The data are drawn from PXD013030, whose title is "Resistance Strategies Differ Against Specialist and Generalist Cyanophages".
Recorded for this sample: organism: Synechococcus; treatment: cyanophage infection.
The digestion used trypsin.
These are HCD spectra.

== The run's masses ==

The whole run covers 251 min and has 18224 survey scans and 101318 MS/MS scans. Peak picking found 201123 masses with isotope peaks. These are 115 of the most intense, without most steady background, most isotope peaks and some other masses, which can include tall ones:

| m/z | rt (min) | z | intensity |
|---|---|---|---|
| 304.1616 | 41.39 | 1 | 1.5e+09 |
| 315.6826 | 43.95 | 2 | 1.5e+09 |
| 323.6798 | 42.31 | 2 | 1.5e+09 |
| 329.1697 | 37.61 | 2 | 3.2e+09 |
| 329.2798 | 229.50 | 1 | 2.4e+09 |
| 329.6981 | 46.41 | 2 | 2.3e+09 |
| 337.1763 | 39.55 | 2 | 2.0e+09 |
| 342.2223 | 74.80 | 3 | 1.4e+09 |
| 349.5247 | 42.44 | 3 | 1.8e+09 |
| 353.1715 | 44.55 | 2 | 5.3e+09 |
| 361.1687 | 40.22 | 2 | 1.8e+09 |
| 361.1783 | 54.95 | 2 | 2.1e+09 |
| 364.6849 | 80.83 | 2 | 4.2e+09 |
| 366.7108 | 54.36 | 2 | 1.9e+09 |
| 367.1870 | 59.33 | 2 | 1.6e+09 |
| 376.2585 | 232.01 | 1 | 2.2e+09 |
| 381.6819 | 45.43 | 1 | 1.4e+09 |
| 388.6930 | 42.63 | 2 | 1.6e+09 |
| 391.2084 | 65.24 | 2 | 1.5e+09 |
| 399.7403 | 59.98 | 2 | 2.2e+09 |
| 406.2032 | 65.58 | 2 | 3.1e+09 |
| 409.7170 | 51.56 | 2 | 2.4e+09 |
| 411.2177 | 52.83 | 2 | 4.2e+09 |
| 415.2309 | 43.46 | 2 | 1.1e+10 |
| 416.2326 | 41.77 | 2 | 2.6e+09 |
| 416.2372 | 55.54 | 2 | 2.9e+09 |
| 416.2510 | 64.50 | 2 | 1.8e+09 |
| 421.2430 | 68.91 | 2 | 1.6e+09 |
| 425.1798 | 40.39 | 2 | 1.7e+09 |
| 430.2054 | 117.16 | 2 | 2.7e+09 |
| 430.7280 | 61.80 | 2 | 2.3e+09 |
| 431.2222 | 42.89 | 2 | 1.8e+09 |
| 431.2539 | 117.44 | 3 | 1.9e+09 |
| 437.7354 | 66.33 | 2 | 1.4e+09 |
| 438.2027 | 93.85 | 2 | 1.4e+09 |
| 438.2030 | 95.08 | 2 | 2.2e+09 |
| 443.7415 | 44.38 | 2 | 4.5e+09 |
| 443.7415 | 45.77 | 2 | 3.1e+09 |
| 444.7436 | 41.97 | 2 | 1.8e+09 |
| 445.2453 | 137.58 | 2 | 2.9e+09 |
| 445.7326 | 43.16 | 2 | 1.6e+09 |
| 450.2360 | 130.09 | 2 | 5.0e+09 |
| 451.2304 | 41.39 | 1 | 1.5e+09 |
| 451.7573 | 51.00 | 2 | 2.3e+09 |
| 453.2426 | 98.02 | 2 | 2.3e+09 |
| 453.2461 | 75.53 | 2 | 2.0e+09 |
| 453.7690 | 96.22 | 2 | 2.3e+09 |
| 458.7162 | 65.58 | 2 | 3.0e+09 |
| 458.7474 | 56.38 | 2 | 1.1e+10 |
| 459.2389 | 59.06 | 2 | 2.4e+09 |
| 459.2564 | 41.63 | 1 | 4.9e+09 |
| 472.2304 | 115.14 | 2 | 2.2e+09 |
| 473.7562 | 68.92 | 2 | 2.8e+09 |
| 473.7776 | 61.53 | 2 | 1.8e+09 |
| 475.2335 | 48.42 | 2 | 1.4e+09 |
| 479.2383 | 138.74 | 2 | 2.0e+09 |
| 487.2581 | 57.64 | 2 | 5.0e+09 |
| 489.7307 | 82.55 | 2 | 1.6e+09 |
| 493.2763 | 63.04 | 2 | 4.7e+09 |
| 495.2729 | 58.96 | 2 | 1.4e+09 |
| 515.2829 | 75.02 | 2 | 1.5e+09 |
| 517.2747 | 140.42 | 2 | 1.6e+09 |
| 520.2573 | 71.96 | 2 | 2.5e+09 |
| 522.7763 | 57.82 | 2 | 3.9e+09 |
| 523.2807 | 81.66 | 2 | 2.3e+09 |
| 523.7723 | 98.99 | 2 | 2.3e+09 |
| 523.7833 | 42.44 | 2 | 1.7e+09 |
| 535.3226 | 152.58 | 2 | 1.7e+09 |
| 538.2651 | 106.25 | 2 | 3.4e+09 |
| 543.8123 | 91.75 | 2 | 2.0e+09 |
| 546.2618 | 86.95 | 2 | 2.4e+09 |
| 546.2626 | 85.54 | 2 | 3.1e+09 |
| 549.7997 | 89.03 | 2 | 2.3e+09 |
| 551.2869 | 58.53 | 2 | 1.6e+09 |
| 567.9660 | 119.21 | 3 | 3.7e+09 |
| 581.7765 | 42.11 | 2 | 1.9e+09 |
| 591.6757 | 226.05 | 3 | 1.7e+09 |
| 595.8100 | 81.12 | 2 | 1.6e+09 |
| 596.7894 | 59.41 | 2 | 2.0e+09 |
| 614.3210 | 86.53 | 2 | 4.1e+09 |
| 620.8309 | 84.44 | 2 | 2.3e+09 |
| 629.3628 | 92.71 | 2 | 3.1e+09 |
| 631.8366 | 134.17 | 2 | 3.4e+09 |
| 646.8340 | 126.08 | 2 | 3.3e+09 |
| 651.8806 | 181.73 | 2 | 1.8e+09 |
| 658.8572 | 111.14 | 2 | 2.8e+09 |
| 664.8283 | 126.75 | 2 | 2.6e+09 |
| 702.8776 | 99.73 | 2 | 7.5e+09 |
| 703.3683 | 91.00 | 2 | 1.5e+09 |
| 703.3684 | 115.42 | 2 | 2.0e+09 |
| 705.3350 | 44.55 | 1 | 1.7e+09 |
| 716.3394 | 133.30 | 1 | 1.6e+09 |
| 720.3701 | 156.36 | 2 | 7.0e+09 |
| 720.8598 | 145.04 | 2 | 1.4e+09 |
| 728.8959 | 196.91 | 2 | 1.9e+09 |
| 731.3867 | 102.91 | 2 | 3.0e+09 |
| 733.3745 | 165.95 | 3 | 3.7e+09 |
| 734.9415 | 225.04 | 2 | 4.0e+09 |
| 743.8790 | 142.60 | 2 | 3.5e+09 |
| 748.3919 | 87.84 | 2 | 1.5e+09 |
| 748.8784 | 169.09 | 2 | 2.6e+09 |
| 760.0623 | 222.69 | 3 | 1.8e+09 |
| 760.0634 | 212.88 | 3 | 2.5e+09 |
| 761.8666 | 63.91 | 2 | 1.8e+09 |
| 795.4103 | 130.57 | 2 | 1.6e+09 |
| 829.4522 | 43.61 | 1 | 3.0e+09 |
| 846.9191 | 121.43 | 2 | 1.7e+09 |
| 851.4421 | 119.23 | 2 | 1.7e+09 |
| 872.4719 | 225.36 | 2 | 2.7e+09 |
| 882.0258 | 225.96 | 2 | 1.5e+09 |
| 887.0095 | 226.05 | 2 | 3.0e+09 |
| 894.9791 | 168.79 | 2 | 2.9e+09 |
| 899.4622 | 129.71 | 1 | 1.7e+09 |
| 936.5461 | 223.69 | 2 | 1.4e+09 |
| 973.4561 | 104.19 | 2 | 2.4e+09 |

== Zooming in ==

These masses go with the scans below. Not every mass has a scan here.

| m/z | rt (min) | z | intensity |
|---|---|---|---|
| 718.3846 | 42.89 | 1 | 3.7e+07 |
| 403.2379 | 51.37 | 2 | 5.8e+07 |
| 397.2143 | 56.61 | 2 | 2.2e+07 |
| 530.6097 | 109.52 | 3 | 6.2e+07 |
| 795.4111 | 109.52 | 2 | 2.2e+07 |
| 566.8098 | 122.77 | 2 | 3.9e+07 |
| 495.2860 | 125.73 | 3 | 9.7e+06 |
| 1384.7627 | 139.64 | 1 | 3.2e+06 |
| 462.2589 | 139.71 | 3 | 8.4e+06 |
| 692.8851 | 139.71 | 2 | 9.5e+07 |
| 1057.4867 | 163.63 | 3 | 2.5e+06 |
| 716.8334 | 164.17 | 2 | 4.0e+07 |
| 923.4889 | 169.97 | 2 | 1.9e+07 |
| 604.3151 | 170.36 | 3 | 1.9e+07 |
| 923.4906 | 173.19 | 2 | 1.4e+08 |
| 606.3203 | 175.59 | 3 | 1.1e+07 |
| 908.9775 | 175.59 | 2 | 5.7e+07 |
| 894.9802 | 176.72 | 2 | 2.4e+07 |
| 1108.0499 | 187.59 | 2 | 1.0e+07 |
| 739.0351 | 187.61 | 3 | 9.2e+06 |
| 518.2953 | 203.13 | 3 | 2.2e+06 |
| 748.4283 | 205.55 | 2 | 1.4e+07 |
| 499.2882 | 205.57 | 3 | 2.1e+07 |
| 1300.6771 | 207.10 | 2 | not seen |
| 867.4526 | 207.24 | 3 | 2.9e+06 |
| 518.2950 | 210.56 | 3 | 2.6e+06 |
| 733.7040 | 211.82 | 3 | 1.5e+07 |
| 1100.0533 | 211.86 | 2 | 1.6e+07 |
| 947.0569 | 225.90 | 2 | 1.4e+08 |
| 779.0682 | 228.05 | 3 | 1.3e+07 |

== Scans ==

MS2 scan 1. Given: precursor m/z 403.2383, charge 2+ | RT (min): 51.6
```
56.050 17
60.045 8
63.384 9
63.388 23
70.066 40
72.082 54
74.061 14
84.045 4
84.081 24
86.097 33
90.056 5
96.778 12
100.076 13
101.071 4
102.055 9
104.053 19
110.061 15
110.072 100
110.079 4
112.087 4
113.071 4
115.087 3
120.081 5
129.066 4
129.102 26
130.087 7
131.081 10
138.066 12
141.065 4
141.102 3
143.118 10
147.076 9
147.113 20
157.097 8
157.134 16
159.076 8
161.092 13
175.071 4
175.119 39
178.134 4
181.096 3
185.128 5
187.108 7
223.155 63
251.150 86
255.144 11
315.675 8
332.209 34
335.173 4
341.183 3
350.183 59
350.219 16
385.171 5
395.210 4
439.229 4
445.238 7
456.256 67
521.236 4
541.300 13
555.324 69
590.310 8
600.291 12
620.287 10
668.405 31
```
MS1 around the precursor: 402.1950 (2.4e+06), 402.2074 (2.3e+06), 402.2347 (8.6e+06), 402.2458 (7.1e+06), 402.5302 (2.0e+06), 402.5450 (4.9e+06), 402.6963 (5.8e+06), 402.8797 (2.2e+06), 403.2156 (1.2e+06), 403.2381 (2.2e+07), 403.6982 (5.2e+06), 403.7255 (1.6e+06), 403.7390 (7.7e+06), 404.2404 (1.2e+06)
Ion assignments:
y1 +R 175.119
y4 +PSP 456.256
y5 +V 555.324
y6 +L 668.405
b2 +HL 251.150
b3 +V 350.219
y2-17 255.144
y4-17 439.229
b3-18 332.209
a2 223.155
immonium S 60.045
immonium P 70.066
immonium V 72.082
immonium L/I 86.097
immonium H 110.072
immonium R-17 112.087
Rank 1: HLVPSPR
Match probability: 98%
Lower-ranked matches: none

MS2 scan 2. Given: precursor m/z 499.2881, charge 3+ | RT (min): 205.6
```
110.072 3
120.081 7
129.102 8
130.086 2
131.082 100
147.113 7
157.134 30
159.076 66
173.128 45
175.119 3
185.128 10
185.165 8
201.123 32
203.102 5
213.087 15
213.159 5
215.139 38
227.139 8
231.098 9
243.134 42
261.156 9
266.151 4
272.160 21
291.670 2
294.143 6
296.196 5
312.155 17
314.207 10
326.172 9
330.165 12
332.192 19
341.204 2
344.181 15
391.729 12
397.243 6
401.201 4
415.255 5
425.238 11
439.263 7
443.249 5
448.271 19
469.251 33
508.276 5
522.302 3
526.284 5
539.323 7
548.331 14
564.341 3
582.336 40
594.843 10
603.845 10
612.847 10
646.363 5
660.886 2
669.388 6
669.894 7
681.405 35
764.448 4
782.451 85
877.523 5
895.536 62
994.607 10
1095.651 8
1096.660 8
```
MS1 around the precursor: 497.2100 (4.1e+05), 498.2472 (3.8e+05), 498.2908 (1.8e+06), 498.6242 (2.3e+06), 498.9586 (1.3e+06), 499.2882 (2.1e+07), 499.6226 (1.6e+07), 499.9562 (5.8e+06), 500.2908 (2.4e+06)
Ion assignments:
y1 +K 147.113
y3 +GG 261.156
y3^2+ 131.082
y4 +A 332.192
y5 +H 469.251
y6 +L 582.336
y6^2+ 291.670
y7 +V 681.405
y7^2+ 341.204
y8 +T 782.451
y8^2+ 391.729
y9 +L 895.536
y9^2+ 448.271
y10 +V 994.607
y11 +T 1095.651
y11^2+ 548.331
y12^2+ +E 612.847
y13^2+ +L 669.388
b2 +SA 159.076
b3 +L 272.160
b4 +E 401.201
y1-18 129.102
y1-17 130.086
y8-18 764.448
y9-18 877.523
y9-18^2+ 439.263
y11-18^2+ 539.323
y12-18^2+ 603.845
internal-AL-28 157.134
internal-TV-28 173.128
internal-AL 185.128
internal-VL-28 185.165
internal-TV 201.123
internal-ET-28 203.102
internal-ET-18 213.087
internal-VL 213.159
internal-LT 215.139
internal-ET 231.098
internal-LE 243.134
internal-TVL-18 296.196
internal-ETV-18 312.155
internal-TVL 314.207
internal-LET-18 326.172
internal-ETV 330.165
internal-LET 344.181
internal-TVLT 415.255
internal-LETV 443.249
immonium H 110.072
y13^2+ 13C 669.894
y11 13C 1096.660
Rank 1: SALETVLTVLHAGGK
Match probability: 99%
Lower-ranked matches: none

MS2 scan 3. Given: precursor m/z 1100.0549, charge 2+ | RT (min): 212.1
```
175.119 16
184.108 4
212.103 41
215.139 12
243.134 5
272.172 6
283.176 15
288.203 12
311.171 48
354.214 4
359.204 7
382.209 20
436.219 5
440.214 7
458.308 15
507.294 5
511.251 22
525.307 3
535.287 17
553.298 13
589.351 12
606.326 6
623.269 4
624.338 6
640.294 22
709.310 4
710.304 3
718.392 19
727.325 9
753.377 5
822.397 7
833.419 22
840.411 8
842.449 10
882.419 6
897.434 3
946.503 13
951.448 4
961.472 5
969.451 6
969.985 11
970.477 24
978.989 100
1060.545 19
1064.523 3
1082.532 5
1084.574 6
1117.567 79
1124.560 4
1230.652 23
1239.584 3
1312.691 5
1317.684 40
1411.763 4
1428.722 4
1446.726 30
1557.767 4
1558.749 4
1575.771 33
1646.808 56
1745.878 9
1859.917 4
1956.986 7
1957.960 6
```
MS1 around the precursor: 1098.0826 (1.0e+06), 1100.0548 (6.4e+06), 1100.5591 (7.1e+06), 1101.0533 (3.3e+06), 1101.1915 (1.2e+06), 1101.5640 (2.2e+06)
Ion assignments:
y1 +R 175.119
y2 +I 288.203
y4 +GI 458.308
y5 +M 589.351
y6 +E 718.392
y7 +D 833.419
y8 +L 946.503
y9 +N 1060.545
y10 +G 1117.567
y11 +L 1230.652
y12 +S 1317.684
y13 +E 1446.726
y14 +E 1575.771
y15 +A 1646.808
y16 +V 1745.878
y17 +N 1859.917
y18 +P 1956.986
y18^2+ 978.989
b2 +EI 243.134
b5 +PNV 553.298
b6 +A 624.338
b7 +E 753.377
b8 +E 882.419
b9 +S 969.451
b10 +L 1082.532
y13-18 1428.722
y14-18 1557.767
y14-17 1558.749
y18-18^2+ 969.985
y18-17^2+ 970.477
b4-18 436.219
b5-18 535.287
b6-18 606.326
b9-18 951.448
b10-18 1064.523
a2 215.139
a5 525.307
internal-PN-28 184.108
internal-PN 212.103
internal-PNV 311.171
internal-PNVA 382.209
internal-PNVAE 511.251
internal-PNVAEE 640.294
Rank 1: EIPNVAEESLGNLDEMGIIR
Match probability: 99%
Lower-ranked matches: none

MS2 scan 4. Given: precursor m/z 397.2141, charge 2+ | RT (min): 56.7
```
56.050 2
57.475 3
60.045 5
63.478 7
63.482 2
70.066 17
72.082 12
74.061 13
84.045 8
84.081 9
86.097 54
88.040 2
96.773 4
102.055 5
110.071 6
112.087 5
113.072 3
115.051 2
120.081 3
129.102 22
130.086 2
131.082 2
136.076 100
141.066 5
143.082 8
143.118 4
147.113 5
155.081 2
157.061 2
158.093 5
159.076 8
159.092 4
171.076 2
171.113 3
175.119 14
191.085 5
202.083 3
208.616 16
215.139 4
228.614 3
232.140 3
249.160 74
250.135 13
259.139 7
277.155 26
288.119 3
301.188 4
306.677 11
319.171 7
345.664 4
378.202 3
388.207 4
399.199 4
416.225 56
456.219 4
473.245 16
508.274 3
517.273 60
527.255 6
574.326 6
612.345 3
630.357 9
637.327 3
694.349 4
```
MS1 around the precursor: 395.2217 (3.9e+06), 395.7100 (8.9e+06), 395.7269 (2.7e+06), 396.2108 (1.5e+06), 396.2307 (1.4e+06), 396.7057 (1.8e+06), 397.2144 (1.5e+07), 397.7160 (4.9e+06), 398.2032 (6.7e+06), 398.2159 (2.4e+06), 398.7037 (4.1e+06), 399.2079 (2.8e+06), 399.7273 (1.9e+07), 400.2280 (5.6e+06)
Ion assignments:
y1 +R 175.119
y2 +G 232.140
y3 +S 319.171
y4 +P 416.225
y4^2+ 208.616
y5 +T 517.273
y5^2+ 259.139
y6 +L 630.357
b2 +YL 277.155
b3 +T 378.202
y1-17 158.093
y4-17 399.199
y5-18^2+ 250.135
y6-18 612.345
y6-18^2+ 306.677
a2 249.160
p-18^2+ 388.207
internal-LT 215.139
immonium S 60.045
immonium P 70.066
immonium T 74.061
immonium L/I 86.097
immonium R-17 112.087
immonium Y 136.076
Rank 1: YLTPSGR
Match probability: 90%
Lower-ranked matches: none

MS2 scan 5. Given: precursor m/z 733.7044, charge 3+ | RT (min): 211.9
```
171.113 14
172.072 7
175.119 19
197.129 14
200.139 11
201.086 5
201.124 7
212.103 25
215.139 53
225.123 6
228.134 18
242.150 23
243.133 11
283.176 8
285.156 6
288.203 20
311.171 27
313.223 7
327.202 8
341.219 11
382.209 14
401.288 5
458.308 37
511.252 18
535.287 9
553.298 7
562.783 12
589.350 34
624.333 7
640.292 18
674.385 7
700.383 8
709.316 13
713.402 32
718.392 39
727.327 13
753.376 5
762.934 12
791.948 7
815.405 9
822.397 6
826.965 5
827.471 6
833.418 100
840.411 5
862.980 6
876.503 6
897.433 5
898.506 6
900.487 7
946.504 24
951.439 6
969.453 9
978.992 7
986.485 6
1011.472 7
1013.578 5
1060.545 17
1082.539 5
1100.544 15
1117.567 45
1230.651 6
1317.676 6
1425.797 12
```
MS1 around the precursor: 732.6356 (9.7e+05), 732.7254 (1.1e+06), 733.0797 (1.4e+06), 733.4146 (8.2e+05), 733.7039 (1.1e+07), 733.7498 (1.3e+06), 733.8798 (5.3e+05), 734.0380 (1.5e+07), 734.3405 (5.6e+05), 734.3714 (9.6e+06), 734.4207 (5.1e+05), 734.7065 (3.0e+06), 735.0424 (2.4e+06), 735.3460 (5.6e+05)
Same neutral mass as scan 3, in a different charge state and at about the same time. Shared peaks include scan 3's y6, y7, y8, y9, y10, y11, y12 and y18^2+.
Ion assignments:
y1 +R 175.119
y2 +I 288.203
y3 +I 401.288
y4 +G 458.308
y5 +M 589.350
y6 +E 718.392
y7 +D 833.418
y8 +L 946.504
y9 +N 1060.545
y10 +G 1117.567
y11 +L 1230.651
y12 +S 1317.676
y18^2+ 978.992
b2 +EI 243.133
b5 +PNV 553.298
b6 +A 624.333
b7 +E 753.376
b9 +ES 969.453
b10 +L 1082.539
y6-18 700.383
y7-18 815.405
y10-17 1100.544
b2-18 225.123
b5-18 535.287
b9-18 951.439
a2 215.139
internal-VA 171.113
internal-GN 172.072
internal-NL-28 200.139
internal-AE 201.086
internal-SL 201.124
internal-PN 212.103
internal-NL 228.134
internal-NVA 285.156
internal-PNV 311.171
internal-PNVA 382.209
internal-PNVAE 511.252
internal-PNVAEE 640.292
Rank 1: EIPNVAEESLGNLDEMGIIR
Match probability: 99%
Lower-ranked matches: none

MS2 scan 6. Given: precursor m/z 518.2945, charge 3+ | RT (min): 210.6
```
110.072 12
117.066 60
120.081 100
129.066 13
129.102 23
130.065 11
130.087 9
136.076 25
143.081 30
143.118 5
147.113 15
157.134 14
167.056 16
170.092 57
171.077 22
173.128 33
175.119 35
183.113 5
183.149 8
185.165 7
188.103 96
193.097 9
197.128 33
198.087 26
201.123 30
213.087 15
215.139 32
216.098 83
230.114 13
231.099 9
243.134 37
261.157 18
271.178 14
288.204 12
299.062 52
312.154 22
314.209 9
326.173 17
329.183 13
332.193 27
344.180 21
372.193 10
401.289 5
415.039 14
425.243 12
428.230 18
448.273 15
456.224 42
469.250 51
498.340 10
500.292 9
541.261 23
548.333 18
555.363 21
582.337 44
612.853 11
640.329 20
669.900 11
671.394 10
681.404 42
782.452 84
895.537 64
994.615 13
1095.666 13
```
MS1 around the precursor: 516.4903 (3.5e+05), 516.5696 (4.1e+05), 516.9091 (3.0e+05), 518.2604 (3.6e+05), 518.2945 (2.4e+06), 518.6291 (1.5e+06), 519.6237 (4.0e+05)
Compared with scan 2, the neutral mass is about 57.02 Da heavier. The peaks in common include that scan's y7, y8, y9, y9^2+, y10, y11, y11^2+ and y12^2+. Shifted by that mass: scan 2's b2 to 216.098, b3 to 329.183.
Ion assignments:
y1 +K 147.113
y3 +GG 261.157
y4 +A 332.193
y5 +H 469.250
y6 +L 582.337
y7 +V 681.404
y8 +T 782.452
y9 +L 895.537
y9^2+ 448.273
y10 +V 994.615
y11 +T 1095.666
y11^2+ 548.333
y12^2+ +E 612.853
b2 +[Carbamidomethyl]-SA 216.098
b3 +L 329.183
y1-18 129.102
y1-17 130.087
b2-18 198.087
b5-18 541.261
b6-18 640.329
a1 117.066
a2 188.103
internal-AG 129.066
internal-TV-28 173.128
internal-TV-18 183.113
internal-LT-18 197.128
internal-TV 201.123
internal-ET-18 213.087
internal-LT 215.139
internal-ET 231.099
internal-LE 243.134
internal-TVL 314.209
internal-LET-18 326.173
internal-LET 344.180
immonium H 110.072
Rank 1: [Carbamidomethyl]-SALETVLTVLHAGGK
Match probability: 65%
Lower-ranked matches: none

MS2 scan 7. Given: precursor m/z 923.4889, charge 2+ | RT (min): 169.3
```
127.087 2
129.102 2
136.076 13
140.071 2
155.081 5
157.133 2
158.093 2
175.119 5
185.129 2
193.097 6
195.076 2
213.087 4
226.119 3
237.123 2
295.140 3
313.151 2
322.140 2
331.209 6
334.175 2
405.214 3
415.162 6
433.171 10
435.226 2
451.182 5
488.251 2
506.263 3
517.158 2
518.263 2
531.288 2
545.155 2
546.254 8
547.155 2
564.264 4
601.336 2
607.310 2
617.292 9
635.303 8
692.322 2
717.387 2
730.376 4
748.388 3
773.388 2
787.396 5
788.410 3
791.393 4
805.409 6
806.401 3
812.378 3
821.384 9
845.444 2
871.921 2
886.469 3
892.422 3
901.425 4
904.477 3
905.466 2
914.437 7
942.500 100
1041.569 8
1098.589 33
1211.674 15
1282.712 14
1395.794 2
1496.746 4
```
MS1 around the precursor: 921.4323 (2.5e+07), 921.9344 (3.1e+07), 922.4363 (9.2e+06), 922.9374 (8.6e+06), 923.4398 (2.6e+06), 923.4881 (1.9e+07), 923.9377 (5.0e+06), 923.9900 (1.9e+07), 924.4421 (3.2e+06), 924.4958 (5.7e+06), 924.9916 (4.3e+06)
Ion assignments:
y1 +R 175.119
y3 +GV 331.209
y5 +AE 531.288
y7 +SV 717.387
y9 +GA 845.444
y10 +P 942.500
y11 +V 1041.569
y12 +G 1098.589
y13 +L 1211.674
y14 +A 1282.712
y15 +L 1395.794
b3 +[Carbamidomethyl]-ETY 451.182
b4 +L 564.264
b5 +A 635.303
b6 +L 748.388
b7 +G 805.409
b8 +V 904.477
y1-17 158.093
b3-18 433.171
b4-18 546.254
b5-18 617.292
b6-18 730.376
b7-18 787.396
b8-18 886.469
a5 607.310
internal-PG-28 127.087
internal-PG 155.081
internal-LA-28 157.133
internal-LA 185.129
internal-PGA 226.119
internal-PGAS 313.151
immonium Y 136.076
Rank 1: [Carbamidomethyl]-ETYLALGVPGASVAEGVR
Match probability: 20%
Lower-ranked matches: E[Carbamidomethyl]TYLALGVPGASVAEGVR - 10%
The doubt is over which residue is modified.

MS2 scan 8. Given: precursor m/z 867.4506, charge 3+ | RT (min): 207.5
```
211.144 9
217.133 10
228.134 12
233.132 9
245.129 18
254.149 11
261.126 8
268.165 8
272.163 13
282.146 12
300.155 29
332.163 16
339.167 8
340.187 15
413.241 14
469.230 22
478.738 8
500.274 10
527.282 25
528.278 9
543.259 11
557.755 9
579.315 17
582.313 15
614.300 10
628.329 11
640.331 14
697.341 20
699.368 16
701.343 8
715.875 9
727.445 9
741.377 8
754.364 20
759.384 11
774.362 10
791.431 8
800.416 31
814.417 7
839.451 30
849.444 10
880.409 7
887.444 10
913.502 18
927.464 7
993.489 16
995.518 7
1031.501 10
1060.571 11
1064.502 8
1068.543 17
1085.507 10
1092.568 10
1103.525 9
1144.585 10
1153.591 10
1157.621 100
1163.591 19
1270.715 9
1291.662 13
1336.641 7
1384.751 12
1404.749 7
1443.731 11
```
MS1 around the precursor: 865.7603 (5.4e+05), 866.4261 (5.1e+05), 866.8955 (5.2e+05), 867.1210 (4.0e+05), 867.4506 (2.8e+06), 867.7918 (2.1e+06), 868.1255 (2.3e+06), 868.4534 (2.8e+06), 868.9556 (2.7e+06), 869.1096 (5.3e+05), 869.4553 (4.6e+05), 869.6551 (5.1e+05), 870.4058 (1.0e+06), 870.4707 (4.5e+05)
Ion assignments:
y5 527.282
y6 +T 628.329
y7 +A 699.368
y8 +T 800.416
y9 +I 913.502
y10 +F 1060.571
y11 +P 1157.621
y11^2+ 579.315
y12 +L 1270.715
y13 +N 1384.751
b2 +[Carbamidomethyl]-IE 300.155
b3 +L 413.241
b4 +S 500.274
b7 +SAT 759.384
b8 +Q 887.444
b10 +SE 1103.525
b13 +INL 1443.731
b2-18 282.146
b6-18 640.331
b7-18 741.377
b10-18 1085.507
a2 272.163
internal-LP 211.144
internal-PF-28 217.133
internal-IN 228.134
internal-PF 245.129
Rank 1: [Carbamidomethyl]-IELSSATQSEINLPFITATPEGPK
Match probability: 65%
Lower-ranked matches: IE[Carbamidomethyl]LSSATQSEINLPFITATPEGPK - 5%
The doubt is over which residue is modified.

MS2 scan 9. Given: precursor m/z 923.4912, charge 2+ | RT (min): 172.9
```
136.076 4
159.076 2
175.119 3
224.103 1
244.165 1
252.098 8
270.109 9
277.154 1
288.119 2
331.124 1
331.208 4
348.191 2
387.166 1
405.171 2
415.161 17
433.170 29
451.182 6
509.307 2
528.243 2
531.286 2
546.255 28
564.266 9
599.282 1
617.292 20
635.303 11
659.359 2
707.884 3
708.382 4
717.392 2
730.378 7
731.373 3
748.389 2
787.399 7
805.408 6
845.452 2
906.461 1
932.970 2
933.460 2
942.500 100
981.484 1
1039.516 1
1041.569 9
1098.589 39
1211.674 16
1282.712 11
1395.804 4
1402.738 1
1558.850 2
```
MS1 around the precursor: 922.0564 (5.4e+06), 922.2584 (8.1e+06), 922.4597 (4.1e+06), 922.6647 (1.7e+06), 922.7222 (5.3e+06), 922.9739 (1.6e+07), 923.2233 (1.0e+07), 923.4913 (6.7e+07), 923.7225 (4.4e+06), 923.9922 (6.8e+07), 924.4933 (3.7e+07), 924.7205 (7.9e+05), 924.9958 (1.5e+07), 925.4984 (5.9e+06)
Ion assignments:
y1 +R 175.119
y3 +GV 331.208
y5 +AE 531.286
y7 +SV 717.392
y9 +GA 845.452
y10 +P 942.500
y11 +V 1041.569
y12 +G 1098.589
y13 +L 1211.674
y14 +A 1282.712
y15 +L 1395.804
y16 +Y 1558.850
b2 +[Carbamidomethyl]-ET 288.119
b3 +Y 451.182
b4 +L 564.266
b5 +A 635.303
b6 +L 748.389
b7 +G 805.408
b2-18 270.109
b3-18 433.170
b4-18 546.255
b5-18 617.292
b6-18 730.378
b7-18 787.399
a1 159.076
internal-YL 277.154
internal-YLA 348.191
immonium Y 136.076
Rank 1: [Carbamidomethyl]-ETYLALGVPGASVAEGVR
Match probability: 40%
Lower-ranked matches: E[Carbamidomethyl]TYLALGVPGASVAEGVR - 25%
The doubt is over which residue is modified.

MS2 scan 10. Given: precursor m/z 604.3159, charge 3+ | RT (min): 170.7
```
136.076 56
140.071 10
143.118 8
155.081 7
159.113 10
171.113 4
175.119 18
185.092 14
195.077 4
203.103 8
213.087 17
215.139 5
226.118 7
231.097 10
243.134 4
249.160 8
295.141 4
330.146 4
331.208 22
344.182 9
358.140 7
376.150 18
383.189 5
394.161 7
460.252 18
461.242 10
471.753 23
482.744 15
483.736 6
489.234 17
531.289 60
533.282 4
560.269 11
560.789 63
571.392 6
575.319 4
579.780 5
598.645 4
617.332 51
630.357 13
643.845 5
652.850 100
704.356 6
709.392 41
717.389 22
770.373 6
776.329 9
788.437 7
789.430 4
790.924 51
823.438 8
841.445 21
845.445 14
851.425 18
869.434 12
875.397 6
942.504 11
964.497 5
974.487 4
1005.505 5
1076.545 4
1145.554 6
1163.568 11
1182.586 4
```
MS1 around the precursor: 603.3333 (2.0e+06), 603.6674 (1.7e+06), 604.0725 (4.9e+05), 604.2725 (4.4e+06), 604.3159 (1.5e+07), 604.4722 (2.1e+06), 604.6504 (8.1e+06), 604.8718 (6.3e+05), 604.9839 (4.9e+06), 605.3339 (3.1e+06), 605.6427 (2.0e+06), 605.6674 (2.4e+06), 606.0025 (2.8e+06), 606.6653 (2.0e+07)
Ion assignments: none made
Rank 1: unassigned

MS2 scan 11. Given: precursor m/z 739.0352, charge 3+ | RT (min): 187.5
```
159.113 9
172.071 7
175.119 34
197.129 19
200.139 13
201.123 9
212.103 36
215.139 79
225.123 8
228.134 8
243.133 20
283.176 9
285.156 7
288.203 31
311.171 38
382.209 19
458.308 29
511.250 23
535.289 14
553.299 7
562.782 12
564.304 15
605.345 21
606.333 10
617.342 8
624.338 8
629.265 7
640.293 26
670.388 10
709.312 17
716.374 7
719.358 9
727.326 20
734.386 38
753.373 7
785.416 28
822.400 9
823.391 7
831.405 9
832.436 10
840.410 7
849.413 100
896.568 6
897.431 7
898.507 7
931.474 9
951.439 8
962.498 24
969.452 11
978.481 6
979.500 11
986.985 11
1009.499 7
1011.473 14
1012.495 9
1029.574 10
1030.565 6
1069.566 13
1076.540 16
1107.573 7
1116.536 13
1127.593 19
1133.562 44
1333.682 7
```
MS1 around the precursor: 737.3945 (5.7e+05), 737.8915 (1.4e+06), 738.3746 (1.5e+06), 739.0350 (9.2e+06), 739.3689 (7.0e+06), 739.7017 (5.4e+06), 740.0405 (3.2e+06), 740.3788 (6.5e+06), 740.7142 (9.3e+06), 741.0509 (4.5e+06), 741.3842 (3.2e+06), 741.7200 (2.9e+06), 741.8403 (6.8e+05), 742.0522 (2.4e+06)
Relative to scan 3, this peptide measures about 15.99 Da heavier. Shared peaks include that scan's b2, b5, b6, b7, b9, y1, y2 and y4. Moved by the same mass: that scan's y5 to 605.345, y6 to 734.386, y7 to 849.413, y8 to 962.498, y9 to 1076.540.
Ion assignments:
y1 +R 175.119
y2 +I 288.203
y4 +GI 458.308
y5 +M[Oxidation] 605.345
y6 +E 734.386
y7 +D 849.413
y8 +L 962.498
y9 +N 1076.540
y10 +G 1133.562
y12 +SL 1333.682
y18^2+ 986.985
b2 +EI 243.133
b5 +PNV 553.299
b6 +A 624.338
b7 +E 753.373
b9 +ES 969.452
y6-64 670.388
y6-18 716.374
y7-64 785.416
y7-18 831.405
y10-64 1069.566
y10-17 1116.536
y15-17^2+ 823.391
y18-17^2+ 978.481
b2-18 225.123
b5-18 535.289
b9-18 951.439
a2 215.139
internal-GN 172.071
internal-NL-28 200.139
internal-SL 201.123
internal-PN 212.103
internal-NL 228.134
internal-NVA 285.156
internal-PNV 311.171
internal-PNVA 382.209
internal-PNVAE 511.250
internal-PNVAEE 640.293
Rank 1: EIPNVAEESLGNLDEM[Oxidation]GIIR
Match probability: 99%
Lower-ranked matches: none

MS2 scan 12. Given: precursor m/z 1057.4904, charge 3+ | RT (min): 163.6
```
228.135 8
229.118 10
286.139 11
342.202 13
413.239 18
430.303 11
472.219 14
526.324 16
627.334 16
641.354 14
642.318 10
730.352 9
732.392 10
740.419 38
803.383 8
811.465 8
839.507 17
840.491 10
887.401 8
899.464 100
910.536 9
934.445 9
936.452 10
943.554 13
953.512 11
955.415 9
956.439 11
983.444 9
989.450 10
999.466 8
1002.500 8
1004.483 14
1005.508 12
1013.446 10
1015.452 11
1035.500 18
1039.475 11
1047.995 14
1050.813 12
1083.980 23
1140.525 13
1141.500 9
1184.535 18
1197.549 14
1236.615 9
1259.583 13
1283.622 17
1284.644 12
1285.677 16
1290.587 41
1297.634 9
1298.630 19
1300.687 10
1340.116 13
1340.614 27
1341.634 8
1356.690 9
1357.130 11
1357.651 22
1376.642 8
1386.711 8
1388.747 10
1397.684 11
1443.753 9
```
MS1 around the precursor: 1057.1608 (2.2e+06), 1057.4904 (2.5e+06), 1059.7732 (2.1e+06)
Ion assignments:
y6 732.392
y8 +SD 934.445
y9 +T 1035.500
y11 +SH 1259.583
y15^2+ 887.401
y18^2+ +ANA 1015.452
y19^2+ +H 1083.980
y20^2+ +L 1140.525
y21^2+ +N 1197.549
y22^2+ +W 1290.587
b8 1002.500
b23^2+ 1340.116
b3-18 286.139
b4-18 472.219
p-18^3+ 1050.813
b23^2+ 13C 1340.614
Rank 1: TTTWVWNLHANAHDFDSHTSDLEEVSR as its M+2 isotope
Match probability: 90%
Lower-ranked matches: none

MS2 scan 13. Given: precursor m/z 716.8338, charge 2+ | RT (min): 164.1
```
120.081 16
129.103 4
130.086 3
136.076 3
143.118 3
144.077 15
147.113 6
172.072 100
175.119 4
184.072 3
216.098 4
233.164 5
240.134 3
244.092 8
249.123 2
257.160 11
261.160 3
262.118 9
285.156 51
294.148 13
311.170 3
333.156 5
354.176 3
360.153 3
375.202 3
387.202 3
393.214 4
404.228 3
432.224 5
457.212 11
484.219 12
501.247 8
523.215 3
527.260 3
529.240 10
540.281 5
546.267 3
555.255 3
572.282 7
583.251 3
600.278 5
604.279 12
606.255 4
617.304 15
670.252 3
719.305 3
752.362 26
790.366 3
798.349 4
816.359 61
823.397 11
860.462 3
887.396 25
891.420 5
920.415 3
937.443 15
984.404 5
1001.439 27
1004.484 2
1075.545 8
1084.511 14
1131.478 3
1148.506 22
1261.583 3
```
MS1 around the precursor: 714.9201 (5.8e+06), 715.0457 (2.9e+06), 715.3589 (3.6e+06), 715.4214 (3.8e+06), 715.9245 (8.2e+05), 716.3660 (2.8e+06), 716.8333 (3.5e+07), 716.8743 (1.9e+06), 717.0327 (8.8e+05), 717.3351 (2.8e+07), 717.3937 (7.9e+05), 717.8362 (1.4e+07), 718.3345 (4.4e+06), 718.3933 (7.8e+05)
Ion assignments:
y1 +K 147.113
y2 +M[Oxidation] 294.148
y3 +Y 457.212
y4 +F 604.279
y5 +D 719.305
y6 +P 816.359
y7 +A 887.396
y8 +N 1001.439
y9 +F 1148.506
y10 +L 1261.583
b2 +[Carbamidomethyl]-GG 172.072
b3 +L 285.156
b4 +F 432.224
b5 +N 546.267
b6 +A 617.304
y1-18 129.103
y1-17 130.086
y3-64 393.214
y4-64 540.281
y6-64 752.362
y6-18 798.349
y7-64 823.397
y8-64 937.443
y8-17 984.404
y9-64 1084.511
y9-17 1131.478
b5-17 529.240
b6-17 600.278
a2 144.077
a3 257.160
a4 404.228
internal-LF-28 233.164
internal-LF 261.160
internal-FN 262.118
internal-FNA 333.156
internal-PDF 360.153
internal-LFN 375.202
internal-PDFY 523.215
internal-PDFYM[Oxidation] 670.252
immonium F 120.081
immonium Y 136.076
Rank 1: [Carbamidomethyl]-GGLFNAPDFYM[Oxidation]K
Match probability: 70%
Lower-ranked matches: none

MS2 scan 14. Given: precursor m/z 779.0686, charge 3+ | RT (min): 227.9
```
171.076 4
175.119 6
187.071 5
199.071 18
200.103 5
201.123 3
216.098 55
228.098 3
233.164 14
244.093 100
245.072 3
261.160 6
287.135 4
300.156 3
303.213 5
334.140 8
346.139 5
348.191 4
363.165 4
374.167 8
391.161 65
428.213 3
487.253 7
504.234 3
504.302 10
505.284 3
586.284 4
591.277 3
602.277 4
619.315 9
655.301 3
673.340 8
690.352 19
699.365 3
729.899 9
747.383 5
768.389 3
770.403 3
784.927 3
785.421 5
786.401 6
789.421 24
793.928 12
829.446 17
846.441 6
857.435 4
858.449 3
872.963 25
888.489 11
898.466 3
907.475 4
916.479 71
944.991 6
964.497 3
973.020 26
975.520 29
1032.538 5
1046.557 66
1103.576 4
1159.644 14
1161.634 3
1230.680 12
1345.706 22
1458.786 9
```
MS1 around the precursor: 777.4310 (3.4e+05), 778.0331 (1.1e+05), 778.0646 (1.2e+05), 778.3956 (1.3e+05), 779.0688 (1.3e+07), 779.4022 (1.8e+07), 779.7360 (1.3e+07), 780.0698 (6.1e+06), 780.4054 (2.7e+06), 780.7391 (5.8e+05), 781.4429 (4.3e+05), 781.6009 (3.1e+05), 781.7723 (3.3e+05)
Ion assignments: none made
Rank 1: no confident match

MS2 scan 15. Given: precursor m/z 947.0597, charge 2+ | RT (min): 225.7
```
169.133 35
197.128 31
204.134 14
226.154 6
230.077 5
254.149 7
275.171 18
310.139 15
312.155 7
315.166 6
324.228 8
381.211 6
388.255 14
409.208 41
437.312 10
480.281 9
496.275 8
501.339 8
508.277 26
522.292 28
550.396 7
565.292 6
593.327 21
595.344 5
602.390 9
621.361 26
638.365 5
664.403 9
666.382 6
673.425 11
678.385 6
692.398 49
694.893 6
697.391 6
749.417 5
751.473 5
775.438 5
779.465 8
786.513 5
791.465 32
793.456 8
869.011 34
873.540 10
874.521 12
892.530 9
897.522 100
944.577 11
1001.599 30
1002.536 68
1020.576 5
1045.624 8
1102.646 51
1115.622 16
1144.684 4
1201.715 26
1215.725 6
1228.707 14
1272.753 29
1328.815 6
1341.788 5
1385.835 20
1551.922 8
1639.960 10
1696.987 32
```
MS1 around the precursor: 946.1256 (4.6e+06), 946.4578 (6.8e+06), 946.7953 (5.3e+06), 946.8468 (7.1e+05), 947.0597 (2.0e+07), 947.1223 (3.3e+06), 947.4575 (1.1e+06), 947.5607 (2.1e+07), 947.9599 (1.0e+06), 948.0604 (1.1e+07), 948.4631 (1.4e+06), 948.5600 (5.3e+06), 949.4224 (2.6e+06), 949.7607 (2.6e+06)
Ion assignments: none made
Rank 1: unassigned

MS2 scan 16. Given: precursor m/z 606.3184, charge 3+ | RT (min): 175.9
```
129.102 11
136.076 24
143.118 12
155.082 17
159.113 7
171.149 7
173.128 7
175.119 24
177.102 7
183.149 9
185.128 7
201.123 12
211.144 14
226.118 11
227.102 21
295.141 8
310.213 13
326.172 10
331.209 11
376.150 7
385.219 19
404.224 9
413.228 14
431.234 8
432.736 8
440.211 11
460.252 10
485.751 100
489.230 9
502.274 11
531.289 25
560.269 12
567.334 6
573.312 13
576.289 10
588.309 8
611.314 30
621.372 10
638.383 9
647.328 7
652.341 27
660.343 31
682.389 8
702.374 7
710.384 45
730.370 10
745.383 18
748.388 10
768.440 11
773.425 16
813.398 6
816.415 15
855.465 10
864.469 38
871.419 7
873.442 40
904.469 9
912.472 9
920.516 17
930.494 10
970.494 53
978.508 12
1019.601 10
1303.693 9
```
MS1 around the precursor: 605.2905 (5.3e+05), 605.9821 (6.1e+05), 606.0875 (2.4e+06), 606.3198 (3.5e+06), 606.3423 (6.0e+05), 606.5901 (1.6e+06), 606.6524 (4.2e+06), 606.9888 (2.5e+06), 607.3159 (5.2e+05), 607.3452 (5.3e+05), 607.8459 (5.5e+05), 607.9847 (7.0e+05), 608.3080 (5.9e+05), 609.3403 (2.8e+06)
Ion assignments:
y1 +R 175.119
y3 +GV 331.209
y4 +E 460.252
y5 +A 531.289
y7 +S[Formyl]V 745.383
y8 +A 816.415
y9 +G 873.442
y10 +P 970.494
y10^2+ 485.751
b7 748.388
b3-18 376.150
b4-18 489.230
b5-18 560.269
b7-18 730.370
internal-PGA 226.118
internal-PGAS[Formyl]V 440.211
immonium Y 136.076
Rank 1: ETYLALGVPGAS[Formyl]VAEGVR
Match probability: 90%
Lower-ranked matches: none

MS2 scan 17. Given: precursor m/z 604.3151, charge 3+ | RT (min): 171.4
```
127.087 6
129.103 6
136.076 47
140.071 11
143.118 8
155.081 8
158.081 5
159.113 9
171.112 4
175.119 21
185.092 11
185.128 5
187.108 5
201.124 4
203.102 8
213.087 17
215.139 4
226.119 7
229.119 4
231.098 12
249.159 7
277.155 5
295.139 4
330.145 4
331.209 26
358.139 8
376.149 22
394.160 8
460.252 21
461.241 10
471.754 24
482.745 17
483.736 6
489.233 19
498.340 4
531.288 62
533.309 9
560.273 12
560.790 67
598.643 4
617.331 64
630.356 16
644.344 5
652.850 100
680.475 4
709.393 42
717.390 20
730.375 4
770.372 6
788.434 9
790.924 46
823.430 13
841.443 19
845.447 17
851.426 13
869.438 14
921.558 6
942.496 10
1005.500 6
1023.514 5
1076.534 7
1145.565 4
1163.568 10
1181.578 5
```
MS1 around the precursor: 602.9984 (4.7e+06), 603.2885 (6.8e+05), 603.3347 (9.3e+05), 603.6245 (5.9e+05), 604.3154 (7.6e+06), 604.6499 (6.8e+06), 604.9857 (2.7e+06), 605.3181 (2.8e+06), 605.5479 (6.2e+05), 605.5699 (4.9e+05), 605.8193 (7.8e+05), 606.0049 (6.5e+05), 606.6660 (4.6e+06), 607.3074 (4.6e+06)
Ion assignments: none made
Rank 1: no peptide assigned

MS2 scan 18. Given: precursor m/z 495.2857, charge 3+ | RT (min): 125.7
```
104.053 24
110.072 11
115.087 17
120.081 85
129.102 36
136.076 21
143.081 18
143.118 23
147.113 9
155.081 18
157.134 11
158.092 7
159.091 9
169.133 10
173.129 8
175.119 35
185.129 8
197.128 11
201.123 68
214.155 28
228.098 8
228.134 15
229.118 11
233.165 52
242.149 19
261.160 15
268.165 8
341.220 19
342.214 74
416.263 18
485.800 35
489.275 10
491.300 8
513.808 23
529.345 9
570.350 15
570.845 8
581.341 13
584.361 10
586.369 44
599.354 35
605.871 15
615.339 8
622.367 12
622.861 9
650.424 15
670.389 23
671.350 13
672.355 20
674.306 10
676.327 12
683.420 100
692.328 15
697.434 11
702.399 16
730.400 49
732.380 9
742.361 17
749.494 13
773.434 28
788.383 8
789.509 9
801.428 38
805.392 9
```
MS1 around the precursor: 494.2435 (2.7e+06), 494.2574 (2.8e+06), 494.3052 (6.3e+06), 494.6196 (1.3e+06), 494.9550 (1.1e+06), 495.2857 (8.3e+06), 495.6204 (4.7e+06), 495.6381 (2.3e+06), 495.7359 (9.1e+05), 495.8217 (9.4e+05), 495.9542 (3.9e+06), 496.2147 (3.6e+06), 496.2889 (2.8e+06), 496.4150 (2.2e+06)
Ion assignments:
y1 +R 175.119
y3 +IQ 416.263
y4 +I 529.345
y5 +G 586.369
y6 +P 683.420
y6^2+ 342.214
b5 599.354
b6 +M 730.400
b7 +A 801.428
y1-17 158.092
b5-18 581.341
a6 702.399
a7 773.434
p-18^3+ 489.275
internal-PGI 268.165
immonium M 104.053
Rank 1: RLIESMAPGIIQR
Match probability: 99%
Lower-ranked matches: none

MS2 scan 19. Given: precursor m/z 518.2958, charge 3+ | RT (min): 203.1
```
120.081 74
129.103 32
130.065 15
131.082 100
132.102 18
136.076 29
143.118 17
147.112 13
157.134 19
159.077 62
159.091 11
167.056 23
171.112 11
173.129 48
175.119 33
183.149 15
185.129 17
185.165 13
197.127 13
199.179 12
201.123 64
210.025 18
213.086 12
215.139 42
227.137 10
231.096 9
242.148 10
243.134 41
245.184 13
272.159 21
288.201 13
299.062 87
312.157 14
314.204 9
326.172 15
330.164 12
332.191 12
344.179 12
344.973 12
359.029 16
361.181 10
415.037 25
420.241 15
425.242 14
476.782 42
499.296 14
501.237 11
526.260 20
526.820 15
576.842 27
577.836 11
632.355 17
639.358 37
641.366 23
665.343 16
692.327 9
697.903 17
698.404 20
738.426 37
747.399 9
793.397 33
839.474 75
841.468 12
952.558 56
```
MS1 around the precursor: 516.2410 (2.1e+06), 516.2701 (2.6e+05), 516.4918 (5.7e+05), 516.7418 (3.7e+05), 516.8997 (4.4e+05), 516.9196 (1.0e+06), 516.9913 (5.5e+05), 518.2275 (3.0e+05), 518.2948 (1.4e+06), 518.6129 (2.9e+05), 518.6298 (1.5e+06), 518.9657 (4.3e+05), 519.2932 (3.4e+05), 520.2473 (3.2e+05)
Compared with scan 2, this peptide measures about 57.02 Da heavier. The peaks in common include that scan's b2, b3, y1, y3^2+ and y4. Moved by the same mass, divided by the ion's charge: that scan's y6 to 639.358, y7 to 738.426, y8 to 839.474, y8^2+ to 420.241, y9 to 952.558.
Ion assignments:
y1 +K 147.112
y3^2+ +GG 131.082
y4 +A 332.191
y6 +LH[Carbamidomethyl] 639.358
y7 +V 738.426
y8 +T 839.474
y8^2+ 420.241
y9 +L 952.558
y9^2+ 476.782
y11^2+ +TV 576.842
y12^2+ +E 641.366
y13^2+ +L 697.903
b2 +SA 159.077
b3 +L 272.159
y1-18 129.103
y12-18^2+ 632.355
internal-ETV-18 312.157
internal-LET-18 326.172
internal-ETV 330.164
internal-LET 344.179
y13^2+ 13C 698.404
Rank 1: SALETVLTVLH[Carbamidomethyl]AGGK
Match probability: 75%
Lower-ranked matches: none

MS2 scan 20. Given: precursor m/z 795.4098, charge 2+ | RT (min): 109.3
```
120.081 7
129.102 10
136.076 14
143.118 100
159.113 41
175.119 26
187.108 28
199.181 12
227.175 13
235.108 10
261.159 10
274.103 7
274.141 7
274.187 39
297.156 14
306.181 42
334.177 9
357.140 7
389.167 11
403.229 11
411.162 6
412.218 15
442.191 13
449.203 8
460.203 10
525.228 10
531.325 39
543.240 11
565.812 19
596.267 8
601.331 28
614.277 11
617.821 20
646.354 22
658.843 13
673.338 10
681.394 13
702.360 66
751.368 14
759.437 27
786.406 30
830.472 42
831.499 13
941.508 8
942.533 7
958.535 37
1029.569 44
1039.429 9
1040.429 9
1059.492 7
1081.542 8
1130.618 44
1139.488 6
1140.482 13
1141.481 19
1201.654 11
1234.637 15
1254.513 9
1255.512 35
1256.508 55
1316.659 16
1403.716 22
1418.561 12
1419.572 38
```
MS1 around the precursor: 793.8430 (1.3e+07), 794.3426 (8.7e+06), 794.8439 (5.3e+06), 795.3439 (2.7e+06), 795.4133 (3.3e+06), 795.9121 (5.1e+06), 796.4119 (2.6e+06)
Ion assignments:
y1 +R 175.119
y2 +V 274.187
y3 +E 403.229
y4 +K 531.325
y5 +D 646.354
y6 +I 759.437
y7 +A 830.472
y8 +Q 958.535
y9 +A 1029.569
y10 +T 1130.618
y10^2+ 565.812
y11 +A 1201.654
y11^2+ 601.331
y12^2+ +D 658.843
y13 +S 1403.716
y13^2+ 702.360
b2 +SV 187.108
b3 +S 274.141
b4 +D 389.167
b5 +A 460.203
b11 1059.492
y8-17 941.508
b5-18 442.191
b6-18 543.240
b7-18 614.277
a2 159.113
p-18^2+ 786.406
internal-SDA 274.103
Rank 1: SVSDATAQAIDKEVR
Match probability: 99%
Lower-ranked matches: none

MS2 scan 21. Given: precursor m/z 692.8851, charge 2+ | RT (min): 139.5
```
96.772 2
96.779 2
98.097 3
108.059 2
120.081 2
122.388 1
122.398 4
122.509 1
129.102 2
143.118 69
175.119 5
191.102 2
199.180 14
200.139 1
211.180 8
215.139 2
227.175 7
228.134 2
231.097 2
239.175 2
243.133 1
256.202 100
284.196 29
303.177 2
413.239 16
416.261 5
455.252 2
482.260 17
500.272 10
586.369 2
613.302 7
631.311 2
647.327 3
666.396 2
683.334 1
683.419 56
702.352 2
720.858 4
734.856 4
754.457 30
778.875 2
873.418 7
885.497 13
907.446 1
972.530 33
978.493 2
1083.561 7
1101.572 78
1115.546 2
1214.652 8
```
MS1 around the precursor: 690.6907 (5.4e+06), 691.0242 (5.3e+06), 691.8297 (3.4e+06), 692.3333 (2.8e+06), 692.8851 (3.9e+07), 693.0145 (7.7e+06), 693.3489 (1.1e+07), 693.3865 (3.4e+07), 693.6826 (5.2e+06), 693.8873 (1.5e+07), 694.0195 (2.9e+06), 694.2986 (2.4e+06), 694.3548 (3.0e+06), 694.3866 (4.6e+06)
Compared with scan 18, the neutral mass is about 99.08 Da lighter. Shared peaks include scan 18's y1, y3, y5 and y6. Moved by the same mass: scan 18's b5 to 500.272 (b4 here), b6 to 631.311 (b5 here), b7 to 702.352 (b6 here).
Ion assignments:
y1 +R 175.119
y2 +Q 303.177
y3 +I 416.261
y5 +GI 586.369
y6 +P 683.419
y7 +A 754.457
y8 +M 885.497
y9 +S 972.530
y10 +E 1101.572
y11 +I 1214.652
b2 +[Carbamidomethyl]-LI 284.196
b3 +E 413.239
b4 +S 500.272
b5 +M 631.311
b6 +A 702.352
y6-17 666.396
y10-18 1083.561
b4-18 482.260
b5-18 613.302
a1 143.118
a2 256.202
internal-II-28 199.180
internal-IE-28 215.139
internal-II 227.175
internal-IE 243.133
Rank 1: [Carbamidomethyl]-LIESMAPGIIQR
Match probability: 85%
Lower-ranked matches: none

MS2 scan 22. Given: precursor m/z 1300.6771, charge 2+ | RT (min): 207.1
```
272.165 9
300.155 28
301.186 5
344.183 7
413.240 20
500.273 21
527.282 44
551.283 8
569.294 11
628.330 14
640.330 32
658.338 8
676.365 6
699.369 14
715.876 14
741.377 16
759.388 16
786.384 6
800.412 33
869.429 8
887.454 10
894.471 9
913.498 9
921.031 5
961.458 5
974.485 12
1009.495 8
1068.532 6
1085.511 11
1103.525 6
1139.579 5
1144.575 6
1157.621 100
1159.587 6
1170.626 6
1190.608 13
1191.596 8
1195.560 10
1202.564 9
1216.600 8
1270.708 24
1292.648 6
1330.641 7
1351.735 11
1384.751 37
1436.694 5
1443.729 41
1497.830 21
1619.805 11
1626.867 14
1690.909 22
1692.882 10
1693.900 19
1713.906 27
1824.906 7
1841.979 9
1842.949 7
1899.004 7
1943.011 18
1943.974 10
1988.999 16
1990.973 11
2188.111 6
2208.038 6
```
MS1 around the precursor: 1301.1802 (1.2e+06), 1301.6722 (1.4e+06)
Ion assignments:
y3 +GPK 301.186
y5 +PE 527.282
y6 +T 628.330
y7 +A 699.369
y8 +T 800.412
y9 +I 913.498
y11 +PF 1157.621
y12 +L 1270.708
y13 +N 1384.751
y14 +I 1497.830
y15 +E 1626.867
y16 +S 1713.906
y17 +Q 1841.979
y18 +T 1943.011
y21 +SSA 2188.111
b2 +[Carbamidomethyl]-IE 300.155
b3 +L 413.240
b4 +S 500.273
b6 +SA 658.338
b7 +T 759.388
b8 +Q 887.454
b9 +S 974.485
b10 +E 1103.525
b11 +I 1216.600
b12 +N 1330.641
b13 +L 1443.729
y17-17 1824.906
b5-18 569.294
b6-18 640.330
b7-18 741.377
b8-18 869.429
b10-18 1085.511
a2 272.165
Rank 1: [Carbamidomethyl]-IELSSATQSEINLPFITATPEGPK
Match probability: 70%
Lower-ranked matches: none

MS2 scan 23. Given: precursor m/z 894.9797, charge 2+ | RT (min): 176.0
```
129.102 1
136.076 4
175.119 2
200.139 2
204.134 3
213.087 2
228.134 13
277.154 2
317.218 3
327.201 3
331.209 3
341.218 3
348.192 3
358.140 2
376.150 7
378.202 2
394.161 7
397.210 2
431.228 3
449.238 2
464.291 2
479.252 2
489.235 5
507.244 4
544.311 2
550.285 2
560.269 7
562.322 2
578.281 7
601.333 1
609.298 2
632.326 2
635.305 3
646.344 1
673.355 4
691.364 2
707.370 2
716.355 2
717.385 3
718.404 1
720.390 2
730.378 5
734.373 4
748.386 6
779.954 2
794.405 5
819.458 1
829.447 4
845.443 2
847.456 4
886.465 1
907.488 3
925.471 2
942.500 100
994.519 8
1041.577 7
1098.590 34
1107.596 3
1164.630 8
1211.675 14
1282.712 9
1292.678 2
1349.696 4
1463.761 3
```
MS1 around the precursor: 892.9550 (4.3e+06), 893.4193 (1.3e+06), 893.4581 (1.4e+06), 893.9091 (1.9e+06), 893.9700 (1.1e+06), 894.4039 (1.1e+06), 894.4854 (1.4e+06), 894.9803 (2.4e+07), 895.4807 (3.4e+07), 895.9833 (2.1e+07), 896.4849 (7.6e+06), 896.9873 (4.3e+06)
Compared with scan 16, this peptide measures about 27.99 Da lighter. Shared peaks include that scan's b7, y1 and y3. Shifted by that mass: scan 16's y7 to 717.385, y9 to 845.443, y10 to 942.500.
Ion assignments:
y1 +R 175.119
y3 +GV 331.209
y7 717.385
y9 +GA 845.443
y10 +P 942.500
y11 +V 1041.577
y12 +G 1098.590
y13 +L 1211.675
y14 +A 1282.712
b3 +ETY 394.161
b4 +L 507.244
b5 +A 578.281
b6 +L 691.364
b7 +G 748.386
b8 +V 847.456
y10-17 925.471
b2-18 213.087
b3-18 376.150
b4-18 489.235
b5-18 560.269
b6-18 673.355
b7-18 730.378
b8-18 829.447
a4 479.252
a5 550.285
a7 720.390
a8 819.458
p-17^2+ 886.465
internal-YL 277.154
internal-ALGV 341.218
internal-YLA 348.192
internal-TYL 378.202
internal-TYLA 449.238
immonium Y 136.076
Rank 1: ETYLALGVPGASVAEGVR
Match probability: 99%
Lower-ranked matches: none

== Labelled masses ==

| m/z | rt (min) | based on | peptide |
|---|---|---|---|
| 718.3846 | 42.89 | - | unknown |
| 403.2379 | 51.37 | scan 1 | HLVPSPR |
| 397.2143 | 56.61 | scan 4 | YLTPSGR |
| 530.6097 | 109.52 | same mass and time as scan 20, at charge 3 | SVSDATAQAIDKEVR |
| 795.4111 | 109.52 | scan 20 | SVSDATAQAIDKEVR |
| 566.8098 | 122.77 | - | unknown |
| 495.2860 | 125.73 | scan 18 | RLIESMAPGIIQR |
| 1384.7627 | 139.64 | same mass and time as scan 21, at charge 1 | [Carbamidomethyl]-LIESMAPGIIQR |
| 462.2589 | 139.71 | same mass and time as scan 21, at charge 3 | [Carbamidomethyl]-LIESMAPGIIQR |
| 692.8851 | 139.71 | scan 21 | [Carbamidomethyl]-LIESMAPGIIQR |
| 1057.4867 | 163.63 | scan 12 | TTTWVWNLHANAHDFDSHTSDLEEVSR as its M+2 isotope |
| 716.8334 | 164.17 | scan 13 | [Carbamidomethyl]-GGLFNAPDFYM[Oxidation]K (uncertain) |
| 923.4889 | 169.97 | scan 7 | [Carbamidomethyl]-ETYLALGVPGASVAEGVR (only a guess) |
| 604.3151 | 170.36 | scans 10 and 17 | unknown |
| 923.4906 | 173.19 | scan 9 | [Carbamidomethyl]-ETYLALGVPGASVAEGVR (only a guess) |
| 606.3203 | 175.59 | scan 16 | ETYLALGVPGAS[Formyl]VAEGVR |
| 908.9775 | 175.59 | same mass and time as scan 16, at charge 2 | ETYLALGVPGAS[Formyl]VAEGVR |
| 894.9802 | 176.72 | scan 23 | ETYLALGVPGASVAEGVR |
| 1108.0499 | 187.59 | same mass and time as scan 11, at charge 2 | EIPNVAEESLGNLDEM[Oxidation]GIIR |
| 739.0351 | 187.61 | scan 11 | EIPNVAEESLGNLDEM[Oxidation]GIIR |
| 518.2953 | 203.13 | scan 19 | SALETVLTVLH[Carbamidomethyl]AGGK (uncertain) |
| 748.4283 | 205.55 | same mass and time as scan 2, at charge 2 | SALETVLTVLHAGGK |
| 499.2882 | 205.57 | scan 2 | SALETVLTVLHAGGK |
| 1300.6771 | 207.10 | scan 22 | [Carbamidomethyl]-IELSSATQSEINLPFITATPEGPK (uncertain) |
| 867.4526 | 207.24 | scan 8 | [Carbamidomethyl]-IELSSATQSEINLPFITATPEGPK (uncertain) |
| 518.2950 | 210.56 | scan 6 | [Carbamidomethyl]-SALETVLTVLHAGGK (uncertain) |
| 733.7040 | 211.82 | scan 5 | EIPNVAEESLGNLDEMGIIR |
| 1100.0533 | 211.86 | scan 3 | EIPNVAEESLGNLDEMGIIR |
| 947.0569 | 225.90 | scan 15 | unknown |
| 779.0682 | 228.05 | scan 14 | unknown |